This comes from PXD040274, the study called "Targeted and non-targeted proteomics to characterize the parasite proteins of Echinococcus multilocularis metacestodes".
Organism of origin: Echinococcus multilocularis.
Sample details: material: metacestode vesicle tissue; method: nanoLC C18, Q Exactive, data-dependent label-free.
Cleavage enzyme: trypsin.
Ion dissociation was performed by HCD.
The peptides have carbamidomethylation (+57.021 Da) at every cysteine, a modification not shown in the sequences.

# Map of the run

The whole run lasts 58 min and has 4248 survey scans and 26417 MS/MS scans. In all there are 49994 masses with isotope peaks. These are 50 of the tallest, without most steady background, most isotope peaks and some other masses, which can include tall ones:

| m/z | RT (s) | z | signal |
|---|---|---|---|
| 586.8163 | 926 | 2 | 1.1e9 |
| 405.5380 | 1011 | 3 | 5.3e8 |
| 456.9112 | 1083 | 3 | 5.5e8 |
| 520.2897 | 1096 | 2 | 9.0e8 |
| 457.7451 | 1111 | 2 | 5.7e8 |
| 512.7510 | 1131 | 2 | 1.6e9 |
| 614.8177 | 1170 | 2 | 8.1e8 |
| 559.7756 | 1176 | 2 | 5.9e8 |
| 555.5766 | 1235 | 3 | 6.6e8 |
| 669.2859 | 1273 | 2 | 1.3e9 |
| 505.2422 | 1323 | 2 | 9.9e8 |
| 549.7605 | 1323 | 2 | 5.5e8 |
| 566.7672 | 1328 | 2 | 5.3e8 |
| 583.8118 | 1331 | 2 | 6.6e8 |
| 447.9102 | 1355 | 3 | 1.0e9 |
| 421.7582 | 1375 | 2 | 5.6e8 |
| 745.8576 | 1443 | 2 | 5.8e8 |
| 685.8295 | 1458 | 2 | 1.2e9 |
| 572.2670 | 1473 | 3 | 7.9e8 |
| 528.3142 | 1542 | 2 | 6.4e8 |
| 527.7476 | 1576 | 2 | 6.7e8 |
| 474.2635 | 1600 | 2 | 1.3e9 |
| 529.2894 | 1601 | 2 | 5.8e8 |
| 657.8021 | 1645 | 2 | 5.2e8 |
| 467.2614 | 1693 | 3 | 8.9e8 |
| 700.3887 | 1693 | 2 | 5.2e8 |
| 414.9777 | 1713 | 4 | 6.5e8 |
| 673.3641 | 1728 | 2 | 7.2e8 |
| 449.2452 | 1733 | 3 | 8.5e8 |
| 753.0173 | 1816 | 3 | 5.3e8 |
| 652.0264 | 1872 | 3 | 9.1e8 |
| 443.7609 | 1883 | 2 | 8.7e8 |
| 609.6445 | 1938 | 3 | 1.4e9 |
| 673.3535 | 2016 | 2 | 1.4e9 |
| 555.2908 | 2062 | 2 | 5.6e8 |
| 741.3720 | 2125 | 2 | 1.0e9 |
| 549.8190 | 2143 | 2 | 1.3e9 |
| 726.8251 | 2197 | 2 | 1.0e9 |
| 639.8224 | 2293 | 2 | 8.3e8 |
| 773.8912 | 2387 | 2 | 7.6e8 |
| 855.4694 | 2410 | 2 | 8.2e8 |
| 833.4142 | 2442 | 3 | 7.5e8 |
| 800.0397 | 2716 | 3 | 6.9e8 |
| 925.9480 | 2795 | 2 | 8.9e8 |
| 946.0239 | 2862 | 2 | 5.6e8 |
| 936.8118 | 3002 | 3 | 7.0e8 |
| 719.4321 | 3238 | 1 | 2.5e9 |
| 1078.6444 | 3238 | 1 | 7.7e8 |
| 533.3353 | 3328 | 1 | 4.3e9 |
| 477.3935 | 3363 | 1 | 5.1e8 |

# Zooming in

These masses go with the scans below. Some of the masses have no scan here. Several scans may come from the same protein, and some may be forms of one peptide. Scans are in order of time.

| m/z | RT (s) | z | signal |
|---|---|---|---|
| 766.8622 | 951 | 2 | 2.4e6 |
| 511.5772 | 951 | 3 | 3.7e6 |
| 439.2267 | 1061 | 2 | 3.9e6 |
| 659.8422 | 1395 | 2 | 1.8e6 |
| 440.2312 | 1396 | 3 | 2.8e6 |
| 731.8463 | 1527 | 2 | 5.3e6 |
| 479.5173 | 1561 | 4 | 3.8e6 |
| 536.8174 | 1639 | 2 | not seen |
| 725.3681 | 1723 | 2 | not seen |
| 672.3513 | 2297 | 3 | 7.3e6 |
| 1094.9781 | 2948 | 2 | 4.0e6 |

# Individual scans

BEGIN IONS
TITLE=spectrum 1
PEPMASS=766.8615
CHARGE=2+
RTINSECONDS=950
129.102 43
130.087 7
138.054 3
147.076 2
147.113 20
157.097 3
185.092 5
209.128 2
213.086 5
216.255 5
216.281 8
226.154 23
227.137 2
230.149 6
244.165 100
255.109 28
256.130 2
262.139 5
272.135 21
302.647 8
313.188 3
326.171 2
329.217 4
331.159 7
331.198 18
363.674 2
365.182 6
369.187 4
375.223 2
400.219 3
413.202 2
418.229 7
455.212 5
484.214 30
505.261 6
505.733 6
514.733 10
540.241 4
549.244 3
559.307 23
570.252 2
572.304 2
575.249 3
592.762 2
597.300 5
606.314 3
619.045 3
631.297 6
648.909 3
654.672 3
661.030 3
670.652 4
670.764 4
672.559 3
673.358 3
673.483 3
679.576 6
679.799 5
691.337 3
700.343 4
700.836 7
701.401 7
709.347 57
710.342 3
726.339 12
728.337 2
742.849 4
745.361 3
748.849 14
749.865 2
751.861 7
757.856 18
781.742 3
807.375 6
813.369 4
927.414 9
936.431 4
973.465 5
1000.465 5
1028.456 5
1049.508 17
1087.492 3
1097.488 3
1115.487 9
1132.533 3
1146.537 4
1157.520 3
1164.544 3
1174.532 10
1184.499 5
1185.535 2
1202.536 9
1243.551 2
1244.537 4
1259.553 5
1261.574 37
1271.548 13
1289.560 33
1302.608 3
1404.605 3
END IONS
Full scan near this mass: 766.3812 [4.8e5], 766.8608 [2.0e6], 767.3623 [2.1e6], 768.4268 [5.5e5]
Peptide: DRPDLESNTSSSPK
Confidence: 99%
Annotation: 129.102 y1-H2O | 130.087 y1-NH3 | 147.113 y1 | 157.097 internal SP-CO | 185.092 internal SP | 213.086 internal PD | 226.154 y2-H2O | 227.137 y2-NH3 | 244.165 y2 | 255.109 b2-NH3 | 272.135 b2 | 313.188 y3-H2O | 326.171 internal PDL | 331.198 y3 | 369.187 b3 | 400.219 y4-H2O | 418.229 y4 | 455.212 b8-H2O++ | 484.214 b4 | 505.261 y5 | 505.733 b9-H2O++ | 514.733 b9++ | 549.244 b10-H2O++ | 592.762 b11-H2O++ | 597.300 b5 | 606.314 y6 | 631.297 y12++ | 700.343 y13-H2O++ | 700.836 y13-NH3++ | 709.347 y13++ | 726.339 b6 | 757.856 precursor-H2O++ | 807.375 y8 | 813.369 b7 | 927.414 b8 | 936.431 y9 | 1000.465 a9 | 1028.456 b9 | 1049.508 y10 | 1097.488 b10-H2O | 1115.487 b10 | 1146.537 y11-H2O | 1164.544 y11 | 1174.532 a11 | 1184.499 b11-H2O | 1202.536 b11 | 1261.574 y12 | 1271.548 b12-H2O | 1289.560 b12
Probable co-eluting peptide: TKVQDQSADPSIDK, charge 2, m/z 766.38; its peaks: 230.149 b2 | 262.139 y2 | 329.217 b3 | 375.223 y3 | 559.307 y5 | 572.304 b5 | 1302.608 y12

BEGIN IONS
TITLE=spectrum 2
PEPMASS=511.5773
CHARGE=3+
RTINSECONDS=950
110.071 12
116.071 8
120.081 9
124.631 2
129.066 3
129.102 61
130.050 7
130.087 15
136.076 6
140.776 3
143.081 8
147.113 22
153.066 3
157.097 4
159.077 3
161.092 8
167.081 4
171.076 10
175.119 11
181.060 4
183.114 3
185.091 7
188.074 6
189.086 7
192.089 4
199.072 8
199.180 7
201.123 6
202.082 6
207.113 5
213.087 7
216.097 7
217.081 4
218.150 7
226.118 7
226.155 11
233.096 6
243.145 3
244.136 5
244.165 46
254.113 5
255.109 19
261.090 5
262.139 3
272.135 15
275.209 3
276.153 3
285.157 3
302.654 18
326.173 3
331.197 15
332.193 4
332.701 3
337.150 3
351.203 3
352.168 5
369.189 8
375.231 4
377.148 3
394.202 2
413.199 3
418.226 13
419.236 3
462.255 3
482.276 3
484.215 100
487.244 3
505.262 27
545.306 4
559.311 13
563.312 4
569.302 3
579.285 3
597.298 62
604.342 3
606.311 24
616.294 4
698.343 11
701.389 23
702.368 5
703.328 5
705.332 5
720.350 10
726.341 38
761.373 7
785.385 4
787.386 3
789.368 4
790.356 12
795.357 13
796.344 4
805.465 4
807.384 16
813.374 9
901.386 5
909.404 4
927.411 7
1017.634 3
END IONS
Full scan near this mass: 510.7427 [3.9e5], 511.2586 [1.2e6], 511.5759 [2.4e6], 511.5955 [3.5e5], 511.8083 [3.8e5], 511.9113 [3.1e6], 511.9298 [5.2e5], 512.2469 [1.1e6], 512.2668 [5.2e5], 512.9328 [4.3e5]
Same neutral mass as scan 1, in a different charge state and at about the same time. Shared peaks include scan 1's b8, y1, y2, y3, y4, y5, y6 and y8.
Peptide: DRPDLESNTSSSPK
Confidence: 99%
Annotation: 129.102 y1-H2O | 130.087 y1-NH3 | 147.113 y1 | 157.097 y3-H2O++ | 161.092 internal TS-CO | 167.081 internal SP-H2O | 171.076 internal TS-H2O | 185.091 internal SP | 189.086 internal TS | 199.072 internal ES-H2O | 202.082 internal SN | 213.087 internal PD | 216.097 internal NT | 217.081 internal ES | 226.155 y2-H2O | 244.165 y2 | 255.109 b2-NH3 | 272.135 b2 | 326.173 internal PDL | 331.197 y3 | 369.189 b3 | 418.226 y4 | 484.215 b4 | 505.262 y5 | 569.302 a5 | 579.285 b5-H2O | 597.298 b5 | 606.311 y6 | 698.343 a6 | 703.328 y7-NH3 | 720.350 y7 | 726.341 b6 | 789.368 y8-H2O | 790.356 y8-NH3 | 795.357 b7-H2O | 796.344 b7-NH3 | 807.384 y8 | 813.374 b7 | 909.404 b8-H2O | 927.411 b8

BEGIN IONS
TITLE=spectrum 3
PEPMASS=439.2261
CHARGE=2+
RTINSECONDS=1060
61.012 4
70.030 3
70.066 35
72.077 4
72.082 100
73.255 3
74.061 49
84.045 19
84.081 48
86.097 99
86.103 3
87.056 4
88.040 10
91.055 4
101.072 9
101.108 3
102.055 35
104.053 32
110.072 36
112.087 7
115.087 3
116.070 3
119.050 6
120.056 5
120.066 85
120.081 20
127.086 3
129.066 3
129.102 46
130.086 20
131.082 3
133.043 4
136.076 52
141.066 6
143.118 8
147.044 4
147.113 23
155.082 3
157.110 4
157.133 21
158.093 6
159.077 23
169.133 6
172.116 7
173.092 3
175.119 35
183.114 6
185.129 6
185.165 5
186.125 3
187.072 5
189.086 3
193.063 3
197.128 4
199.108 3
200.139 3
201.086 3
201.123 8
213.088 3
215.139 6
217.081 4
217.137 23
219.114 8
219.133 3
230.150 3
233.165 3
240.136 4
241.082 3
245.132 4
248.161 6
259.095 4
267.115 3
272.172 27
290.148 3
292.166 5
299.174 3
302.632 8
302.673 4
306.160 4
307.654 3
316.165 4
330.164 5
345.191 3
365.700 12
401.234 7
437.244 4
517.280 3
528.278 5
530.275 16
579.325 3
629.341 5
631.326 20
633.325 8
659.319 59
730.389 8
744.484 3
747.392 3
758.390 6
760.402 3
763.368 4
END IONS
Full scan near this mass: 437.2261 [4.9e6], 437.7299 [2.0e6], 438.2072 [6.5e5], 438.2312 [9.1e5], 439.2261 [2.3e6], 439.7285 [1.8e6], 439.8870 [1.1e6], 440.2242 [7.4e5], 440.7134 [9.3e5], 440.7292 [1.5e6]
Peptide: MIREEVT
Confidence: 80%
Close rivals: other, 20%
Annotation: 72.082 imm(V) | 74.061 imm(T) | 84.045 imm(E-H2O) | 86.097 imm(L/I) | 102.055 y1-H2O | 104.053 imm(M) | 112.087 imm(R-NH3) | 120.066 y1 | 201.123 y2-H2O | 217.137 a2 | 219.133 y2 | 245.132 b2 | 330.164 b5++ | 401.234 b3 | 528.278 internal IREE | 530.275 b4 | 631.326 a5 | 633.325 y5 | 659.319 b5 | 730.389 a6 | 758.390 b6

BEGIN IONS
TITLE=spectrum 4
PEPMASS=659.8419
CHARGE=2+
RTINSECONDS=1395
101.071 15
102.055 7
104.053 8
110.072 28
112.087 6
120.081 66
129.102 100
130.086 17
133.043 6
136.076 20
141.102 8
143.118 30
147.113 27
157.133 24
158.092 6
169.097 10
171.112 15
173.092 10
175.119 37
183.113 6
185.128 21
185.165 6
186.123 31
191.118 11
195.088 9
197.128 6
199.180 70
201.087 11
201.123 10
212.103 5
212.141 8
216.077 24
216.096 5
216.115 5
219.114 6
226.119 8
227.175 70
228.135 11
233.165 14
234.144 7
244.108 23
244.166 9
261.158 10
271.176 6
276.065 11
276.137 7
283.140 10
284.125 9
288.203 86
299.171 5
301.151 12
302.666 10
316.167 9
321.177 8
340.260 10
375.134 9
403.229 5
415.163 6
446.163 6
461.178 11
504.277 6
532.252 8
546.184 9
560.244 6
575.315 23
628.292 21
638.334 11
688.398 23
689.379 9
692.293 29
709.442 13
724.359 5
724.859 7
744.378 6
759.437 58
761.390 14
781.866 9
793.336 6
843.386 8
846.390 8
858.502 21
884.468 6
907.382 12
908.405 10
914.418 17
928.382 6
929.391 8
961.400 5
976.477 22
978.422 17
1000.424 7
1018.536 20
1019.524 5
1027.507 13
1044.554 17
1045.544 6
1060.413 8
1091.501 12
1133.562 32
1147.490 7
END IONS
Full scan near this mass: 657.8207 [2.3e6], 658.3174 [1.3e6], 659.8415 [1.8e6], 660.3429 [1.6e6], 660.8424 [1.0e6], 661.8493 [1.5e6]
Peptide: GKDCVAIATDLR
Confidence: 99%
Annotation: 112.087 imm(R-NH3) | 133.043 imm(C(cam)) | 158.092 y1-NH3 | 169.097 b2-NH3 | 175.119 y1 | 186.123 b2 | 271.176 y2-NH3 | 283.140 b3-H2O | 284.125 b3-NH3 | 288.203 y2 | 301.151 b3 | 375.134 internal DCV | 403.229 y3 | 461.178 b4 | 504.277 y4 | 532.252 a5 | 560.244 b5 | 575.315 y5 | 688.398 y6 | 744.378 b7 | 759.437 y7 | 858.502 y8 | 1018.536 y9 | 1133.562 y10

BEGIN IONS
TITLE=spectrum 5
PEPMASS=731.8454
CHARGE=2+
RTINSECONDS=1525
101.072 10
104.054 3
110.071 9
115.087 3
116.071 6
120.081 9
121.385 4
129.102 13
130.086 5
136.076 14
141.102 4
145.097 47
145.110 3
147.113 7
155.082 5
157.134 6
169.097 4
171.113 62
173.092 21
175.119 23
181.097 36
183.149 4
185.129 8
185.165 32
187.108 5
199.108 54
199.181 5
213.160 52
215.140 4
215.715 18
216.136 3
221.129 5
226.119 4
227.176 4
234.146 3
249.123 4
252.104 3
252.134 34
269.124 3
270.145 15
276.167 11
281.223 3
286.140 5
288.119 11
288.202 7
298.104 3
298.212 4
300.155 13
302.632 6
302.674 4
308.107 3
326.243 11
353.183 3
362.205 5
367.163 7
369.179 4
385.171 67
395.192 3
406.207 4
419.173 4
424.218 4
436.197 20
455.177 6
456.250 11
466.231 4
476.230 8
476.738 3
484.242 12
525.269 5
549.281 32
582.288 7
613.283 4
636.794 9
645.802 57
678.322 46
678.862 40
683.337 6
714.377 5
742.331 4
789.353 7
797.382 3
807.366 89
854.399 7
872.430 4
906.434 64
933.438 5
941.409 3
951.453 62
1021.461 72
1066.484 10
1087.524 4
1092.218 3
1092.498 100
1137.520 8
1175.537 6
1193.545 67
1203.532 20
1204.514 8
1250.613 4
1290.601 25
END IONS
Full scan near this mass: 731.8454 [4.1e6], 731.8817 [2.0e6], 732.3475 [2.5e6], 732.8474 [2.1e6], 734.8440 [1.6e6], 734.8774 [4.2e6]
Peptide: TAPTADVEELCTR
Confidence: 99%
Annotation: 141.102 internal AP-CO | 145.097 a2 | 155.082 b2-H2O | 169.097 internal AP | 171.113 internal PT-CO | 173.092 b2 | 175.119 y1 | 181.097 internal PT-H2O | 199.108 internal PT | 252.134 b3-H2O | 270.145 b3 | 276.167 y2 | 286.140 internal ADV | 288.119 internal TAD | 353.183 b4-H2O | 385.171 internal PTAD | 419.173 y3-NH3 | 424.218 b5-H2O | 436.197 y3 | 484.242 internal PTADV | 549.281 y4 | 613.283 internal PTADVE | 636.794 y11-H2O++ | 645.802 y11++ | 678.322 y5 | 789.353 y6-H2O | 807.366 y6 | 906.434 y7 | 1021.461 y8 | 1092.498 y9 | 1175.537 y10-H2O | 1193.545 y10 | 1290.601 y11
Probable co-eluting peptide: VLIADPGNTGYGASK, charge 2, m/z 731.88; its peaks: 147.113 y1 | 213.160 b2 | 234.146 y2 | 326.243 b3 | 362.205 y4 | 525.269 y5 | 582.288 y6 | 683.337 y7 | 797.382 y8 | 854.399 y9 | 951.453 y10 | 1066.484 y11 | 1137.520 y12

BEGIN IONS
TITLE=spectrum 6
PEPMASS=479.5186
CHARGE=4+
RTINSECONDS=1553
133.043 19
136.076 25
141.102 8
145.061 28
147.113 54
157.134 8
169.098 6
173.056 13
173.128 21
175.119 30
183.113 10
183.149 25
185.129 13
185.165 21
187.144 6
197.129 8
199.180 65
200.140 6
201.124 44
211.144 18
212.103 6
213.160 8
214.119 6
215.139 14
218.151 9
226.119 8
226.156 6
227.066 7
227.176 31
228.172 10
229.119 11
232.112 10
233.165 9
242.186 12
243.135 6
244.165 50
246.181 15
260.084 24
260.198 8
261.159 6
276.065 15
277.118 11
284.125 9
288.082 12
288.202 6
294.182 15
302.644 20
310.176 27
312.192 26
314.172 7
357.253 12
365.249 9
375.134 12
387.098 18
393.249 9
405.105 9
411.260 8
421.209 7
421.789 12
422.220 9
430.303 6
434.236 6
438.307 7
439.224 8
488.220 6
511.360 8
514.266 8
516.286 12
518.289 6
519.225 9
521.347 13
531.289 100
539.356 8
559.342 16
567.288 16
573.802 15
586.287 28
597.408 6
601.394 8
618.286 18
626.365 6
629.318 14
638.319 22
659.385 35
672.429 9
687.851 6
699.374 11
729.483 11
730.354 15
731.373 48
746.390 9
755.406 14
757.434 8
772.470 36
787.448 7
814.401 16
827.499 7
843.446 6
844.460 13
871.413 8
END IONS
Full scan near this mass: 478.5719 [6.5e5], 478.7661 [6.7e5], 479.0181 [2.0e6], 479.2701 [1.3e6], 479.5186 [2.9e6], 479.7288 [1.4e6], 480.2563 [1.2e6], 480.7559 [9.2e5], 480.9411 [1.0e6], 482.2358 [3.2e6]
Peptide: KVPLTVEDCVIKPGTTR via the M+2 peak
Confidence: 99%
Annotation: 133.043 imm(C(cam)) | 175.119 y1 | 211.144 b2-NH3 | 228.172 b2 | 294.182 internal PLT-H2O | 312.192 internal PLT | 375.134 internal DCV | 387.098 internal EDC-H2O | 405.105 internal EDC | 411.260 internal VPLT | 434.236 y4 | 438.307 b4 | 488.220 internal DCVI | 511.360 a5 | 514.266 y5-NH3 | 516.286 y9++ | 521.347 b5-H2O | 531.289 y5 | 539.356 b5 | 573.802 y10++ | 629.318 y11-H2O++ | 638.319 y11++ | 659.385 y6 | 687.851 y12++ | 772.470 y7 | 843.446 y15++

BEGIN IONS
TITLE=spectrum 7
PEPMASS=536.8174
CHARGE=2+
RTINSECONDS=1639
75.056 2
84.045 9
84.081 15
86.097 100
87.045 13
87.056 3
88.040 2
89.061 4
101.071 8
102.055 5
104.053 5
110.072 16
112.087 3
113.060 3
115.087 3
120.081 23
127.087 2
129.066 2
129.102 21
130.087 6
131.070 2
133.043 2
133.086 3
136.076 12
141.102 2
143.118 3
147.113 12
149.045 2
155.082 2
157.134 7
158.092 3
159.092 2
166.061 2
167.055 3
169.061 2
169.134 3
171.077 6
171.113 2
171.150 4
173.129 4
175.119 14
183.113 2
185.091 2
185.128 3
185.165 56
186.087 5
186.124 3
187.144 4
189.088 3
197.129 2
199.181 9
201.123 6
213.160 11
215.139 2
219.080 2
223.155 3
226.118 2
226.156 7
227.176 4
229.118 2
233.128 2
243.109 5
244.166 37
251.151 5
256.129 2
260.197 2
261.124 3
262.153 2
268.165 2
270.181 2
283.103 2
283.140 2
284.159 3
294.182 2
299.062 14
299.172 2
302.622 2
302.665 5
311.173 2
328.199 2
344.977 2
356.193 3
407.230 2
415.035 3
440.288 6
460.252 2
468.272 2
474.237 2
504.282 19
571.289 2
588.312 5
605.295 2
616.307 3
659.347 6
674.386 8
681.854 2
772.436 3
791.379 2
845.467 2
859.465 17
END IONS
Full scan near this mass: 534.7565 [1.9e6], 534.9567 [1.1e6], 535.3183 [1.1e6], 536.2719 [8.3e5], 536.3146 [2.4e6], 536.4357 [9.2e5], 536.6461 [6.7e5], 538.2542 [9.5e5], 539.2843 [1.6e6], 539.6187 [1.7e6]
Peptide: VIGQGLPYPK via the M+1 peak
Confidence: 99%
Annotation: 84.045 imm(Q-NH3) | 84.081 imm(K-NH3) | 86.097 imm(L/I) | 101.071 imm(Q) | 129.102 y1-H2O | 130.087 y1-NH3 | 136.076 imm(Y) | 143.118 internal IG-CO | 147.113 y1 | 158.092 internal GQ-CO | 171.113 internal IG | 185.165 a2 | 186.087 internal GQ | 213.160 b2 | 226.156 y2-H2O | 233.128 internal PY-CO | 243.109 internal GQG | 244.166 y2 | 261.124 internal PY | 268.165 internal GLP | 270.181 b3 | 299.172 internal IGQ | 356.193 internal IGQG | 407.230 y3 | 504.282 y4 | 674.386 y6 | 859.465 y8

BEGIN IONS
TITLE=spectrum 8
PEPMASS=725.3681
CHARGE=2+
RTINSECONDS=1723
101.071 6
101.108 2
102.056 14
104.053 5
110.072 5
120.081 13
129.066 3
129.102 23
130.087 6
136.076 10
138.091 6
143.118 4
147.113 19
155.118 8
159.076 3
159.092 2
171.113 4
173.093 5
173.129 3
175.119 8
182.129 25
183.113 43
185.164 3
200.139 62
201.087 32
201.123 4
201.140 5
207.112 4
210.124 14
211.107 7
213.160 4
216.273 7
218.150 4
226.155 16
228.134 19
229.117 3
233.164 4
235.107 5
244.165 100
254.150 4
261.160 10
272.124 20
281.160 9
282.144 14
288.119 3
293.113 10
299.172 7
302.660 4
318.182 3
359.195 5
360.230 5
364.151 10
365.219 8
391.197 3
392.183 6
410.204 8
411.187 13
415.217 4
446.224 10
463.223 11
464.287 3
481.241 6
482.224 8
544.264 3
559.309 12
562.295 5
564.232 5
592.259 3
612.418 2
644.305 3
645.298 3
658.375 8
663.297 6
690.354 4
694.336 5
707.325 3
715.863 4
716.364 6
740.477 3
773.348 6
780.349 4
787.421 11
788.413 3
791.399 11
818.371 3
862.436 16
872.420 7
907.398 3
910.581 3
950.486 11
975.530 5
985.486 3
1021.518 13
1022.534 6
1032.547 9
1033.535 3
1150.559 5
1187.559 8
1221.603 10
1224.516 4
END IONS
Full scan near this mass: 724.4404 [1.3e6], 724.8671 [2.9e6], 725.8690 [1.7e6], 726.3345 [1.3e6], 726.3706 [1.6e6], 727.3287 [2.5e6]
Peptide: QVAEAYEVLSDPK via the M+1 peak
Confidence: 99%
Annotation: 101.071 a1 | 101.108 imm(K) | 102.056 imm(E) | 129.102 y1-H2O | 130.087 y1-NH3 | 136.076 imm(Y) | 143.118 internal VA-CO | 147.113 y1 | 171.113 internal VA | 173.093 internal AE-CO | 173.129 internal LS-CO | 183.113 internal LS-H2O | 185.164 internal VL-CO | 200.139 a2 | 201.087 internal AE | 201.123 internal LS | 207.112 internal AY-CO | 210.124 b2-H2O | 211.107 b2-NH3 | 213.160 internal VL | 226.155 y2-H2O | 228.134 b2 | 229.117 internal EV | 235.107 internal AY | 244.165 y2 | 272.124 internal AEA | 281.160 b3-H2O | 282.144 b3-NH3 | 293.113 internal YE | 299.172 b3 | 359.195 y3 | 364.151 internal EAY | 392.183 internal YEV | 410.204 b4-H2O | 411.187 b4-NH3 | 415.217 internal VLSD | 446.224 y4 | 481.241 b5-H2O | 482.224 b5-NH3 | 559.309 y5 | 644.305 b6-H2O | 645.298 b6-NH3 | 658.375 y6 | 715.863 precursor-H2O++ | 716.364 precursor-NH3++ | 773.348 b7-H2O | 787.421 y7 | 872.420 b8-H2O | 950.486 y8 | 985.486 b9-H2O | 1021.518 y9 | 1150.559 y10 | 1187.559 b11-H2O | 1221.603 y11

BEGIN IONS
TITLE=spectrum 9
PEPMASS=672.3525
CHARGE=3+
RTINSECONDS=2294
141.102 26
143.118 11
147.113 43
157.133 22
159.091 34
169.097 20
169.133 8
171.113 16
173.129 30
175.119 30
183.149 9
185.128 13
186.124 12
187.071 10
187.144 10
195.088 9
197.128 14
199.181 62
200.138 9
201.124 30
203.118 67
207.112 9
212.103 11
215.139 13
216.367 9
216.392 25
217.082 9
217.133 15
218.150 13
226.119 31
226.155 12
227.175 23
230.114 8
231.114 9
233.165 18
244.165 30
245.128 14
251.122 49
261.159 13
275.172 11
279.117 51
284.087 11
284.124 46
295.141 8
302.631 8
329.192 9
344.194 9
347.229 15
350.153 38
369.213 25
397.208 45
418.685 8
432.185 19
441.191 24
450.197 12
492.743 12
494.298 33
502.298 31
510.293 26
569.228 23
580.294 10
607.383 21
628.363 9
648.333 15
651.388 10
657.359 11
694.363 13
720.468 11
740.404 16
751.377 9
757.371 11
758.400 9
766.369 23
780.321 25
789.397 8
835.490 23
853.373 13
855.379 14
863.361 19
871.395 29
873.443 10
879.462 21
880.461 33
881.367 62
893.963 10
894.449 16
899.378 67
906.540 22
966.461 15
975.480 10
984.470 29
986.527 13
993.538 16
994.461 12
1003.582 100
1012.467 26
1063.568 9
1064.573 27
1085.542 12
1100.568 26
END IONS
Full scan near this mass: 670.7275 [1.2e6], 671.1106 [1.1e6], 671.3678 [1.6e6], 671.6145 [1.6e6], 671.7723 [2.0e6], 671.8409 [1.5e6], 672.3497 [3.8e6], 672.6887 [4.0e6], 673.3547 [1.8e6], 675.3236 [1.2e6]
Peptide: EGDERPNTIPADIIFTVK
Confidence: 99%
Annotation: 147.113 y1 | 187.071 b2 | 284.087 b3-H2O | 284.124 internal PAD | 347.229 y3 | 397.208 internal IPAD | 441.191 b8-H2O++ | 450.197 b8++ | 494.298 y4 | 502.298 y9++ | 510.293 internal PADII | 569.228 b5-H2O | 607.383 y5 | 657.359 internal PADIIF | 720.468 y6 | 780.321 b7-H2O | 835.490 y7 | 871.395 a8 | 881.367 b8-H2O | 899.378 b8 | 906.540 y8 | 984.470 a9 | 994.461 b9-H2O | 1003.582 y9 | 1012.467 b9

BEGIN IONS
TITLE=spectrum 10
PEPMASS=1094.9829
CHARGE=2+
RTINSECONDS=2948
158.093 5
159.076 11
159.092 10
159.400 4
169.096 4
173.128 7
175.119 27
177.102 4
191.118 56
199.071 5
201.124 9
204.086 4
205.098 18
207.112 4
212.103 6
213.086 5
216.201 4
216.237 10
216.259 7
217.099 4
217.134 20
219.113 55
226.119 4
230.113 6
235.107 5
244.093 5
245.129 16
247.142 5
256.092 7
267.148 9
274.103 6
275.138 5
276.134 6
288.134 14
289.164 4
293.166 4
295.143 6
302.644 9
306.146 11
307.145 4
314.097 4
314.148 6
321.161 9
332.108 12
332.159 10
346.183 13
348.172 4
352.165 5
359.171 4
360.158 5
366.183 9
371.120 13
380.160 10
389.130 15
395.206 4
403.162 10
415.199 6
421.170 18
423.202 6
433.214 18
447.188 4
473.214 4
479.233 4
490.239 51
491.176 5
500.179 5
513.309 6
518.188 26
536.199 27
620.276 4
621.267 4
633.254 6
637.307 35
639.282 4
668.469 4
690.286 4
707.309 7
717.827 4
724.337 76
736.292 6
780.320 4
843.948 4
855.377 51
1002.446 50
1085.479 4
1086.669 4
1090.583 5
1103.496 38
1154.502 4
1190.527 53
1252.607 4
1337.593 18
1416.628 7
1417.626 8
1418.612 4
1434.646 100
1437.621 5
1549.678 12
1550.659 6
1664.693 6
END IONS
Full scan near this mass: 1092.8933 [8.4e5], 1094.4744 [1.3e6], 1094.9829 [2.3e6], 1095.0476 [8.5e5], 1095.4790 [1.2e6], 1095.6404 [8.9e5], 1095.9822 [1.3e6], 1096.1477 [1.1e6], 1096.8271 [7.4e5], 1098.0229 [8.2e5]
Peptide: AFFGTDDPFSTFMSFGSGNR via the M+1 peak
Confidence: 99%
Annotation: 158.093 y1-NH3 | 159.076 internal GT | 175.119 y1 | 177.102 internal FG-CO | 191.118 a2 | 205.098 internal FG | 207.112 internal FS-CO | 213.086 internal DP | 217.099 internal FS-H2O | 217.134 internal PF-CO | 219.113 b2 | 235.107 internal FS | 245.129 internal PF | 256.092 internal GTD-H2O | 267.148 internal FF-CO | 274.103 internal GTD | 288.134 internal FGT-H2O | 289.164 y2 | 295.143 internal FF | 306.146 internal FGT | 314.097 internal TDD-H2O | 314.148 internal PFS-H2O | 332.108 internal TDD | 332.159 internal PFS | 346.183 y3 | 348.172 b3-H2O | 352.165 internal FFG | 360.158 internal DPF | 366.183 b3 | 389.130 internal GTDD | 395.206 a4 | 421.170 internal FGTD | 423.202 b4 | 433.214 y4 | 447.188 internal DPFS | 473.214 y5-NH3 | 490.239 y5 | 620.276 y6-NH3 | 621.267 b6-H2O | 637.307 y6 | 639.282 b6 | 707.309 y7-NH3 | 717.827 y13++ | 724.337 y7 | 736.292 b7-H2O | 855.377 y8 | 1002.446 y9 | 1103.496 y10 | 1190.527 y11 | 1337.593 y12 | 1416.628 y13-H2O | 1417.626 y13-NH3 | 1434.646 y13 | 1549.678 y14 | 1664.693 y15

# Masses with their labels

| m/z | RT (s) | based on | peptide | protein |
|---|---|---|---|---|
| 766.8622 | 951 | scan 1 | DRPDLESNTSSSPK | Expressed conserved protein (A0A087W1Y3) |
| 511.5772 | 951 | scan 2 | DRPDLESNTSSSPK | Expressed conserved protein (A0A087W1Y3) |
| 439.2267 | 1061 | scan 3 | MIREEVT (uncertain) | Expressed conserved protein (A0A087W1Y3), if the peptide is right |
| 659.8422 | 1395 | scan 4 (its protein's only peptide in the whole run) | GKDCVAIATDLR | Proteasome subunit beta (A0A068YL23) (rests on one peptide) |
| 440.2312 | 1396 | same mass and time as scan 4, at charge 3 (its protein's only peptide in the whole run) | GKDCVAIATDLR | Proteasome subunit beta (A0A068YL23) (rests on one peptide) |
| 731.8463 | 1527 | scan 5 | TAPTADVEELCTR | Expressed conserved protein (A0A087W1Y3) |
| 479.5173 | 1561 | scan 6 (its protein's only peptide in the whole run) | KVPLTVEDCVIKPGTTR via the M+2 peak | DnaJ homolog subfamily B member 13 (A0A068Y8S0) (rests on one peptide) |
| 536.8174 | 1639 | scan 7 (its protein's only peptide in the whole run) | VIGQGLPYPK via the M+1 peak | DnaJ homolog subfamily B member 13 (A0A068Y8S0) (rests on one peptide) |
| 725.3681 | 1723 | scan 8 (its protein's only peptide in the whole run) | QVAEAYEVLSDPK via the M+1 peak | DnaJ homolog subfamily B member 13 (A0A068Y8S0) (rests on one peptide) |
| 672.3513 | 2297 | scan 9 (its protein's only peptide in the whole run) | EGDERPNTIPADIIFTVK | DnaJ homolog subfamily B member 13 (A0A068Y8S0) (rests on one peptide) |
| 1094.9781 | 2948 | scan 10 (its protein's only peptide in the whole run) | AFFGTDDPFSTFMSFGSGNR via the M+1 peak | DnaJ homolog subfamily B member 13 (A0A068Y8S0) (rests on one peptide) |

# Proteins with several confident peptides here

- Scans 1, 2 and 5: 2 peptides of Expressed conserved protein (EmuJ_000234400, A0A087W1Y3). These scans cover residues 164-176 and 205-218 of its 386 residues. Scan 3 may belong here too.
- Scans 6, 7, 8, 9 and 10: 5 peptides of DnaJ homolog subfamily B member 13 (A0A068Y8S0). These scans cover residues 71-83, 124-143, 237-254, 294-310 and 312-321 of its 361 residues.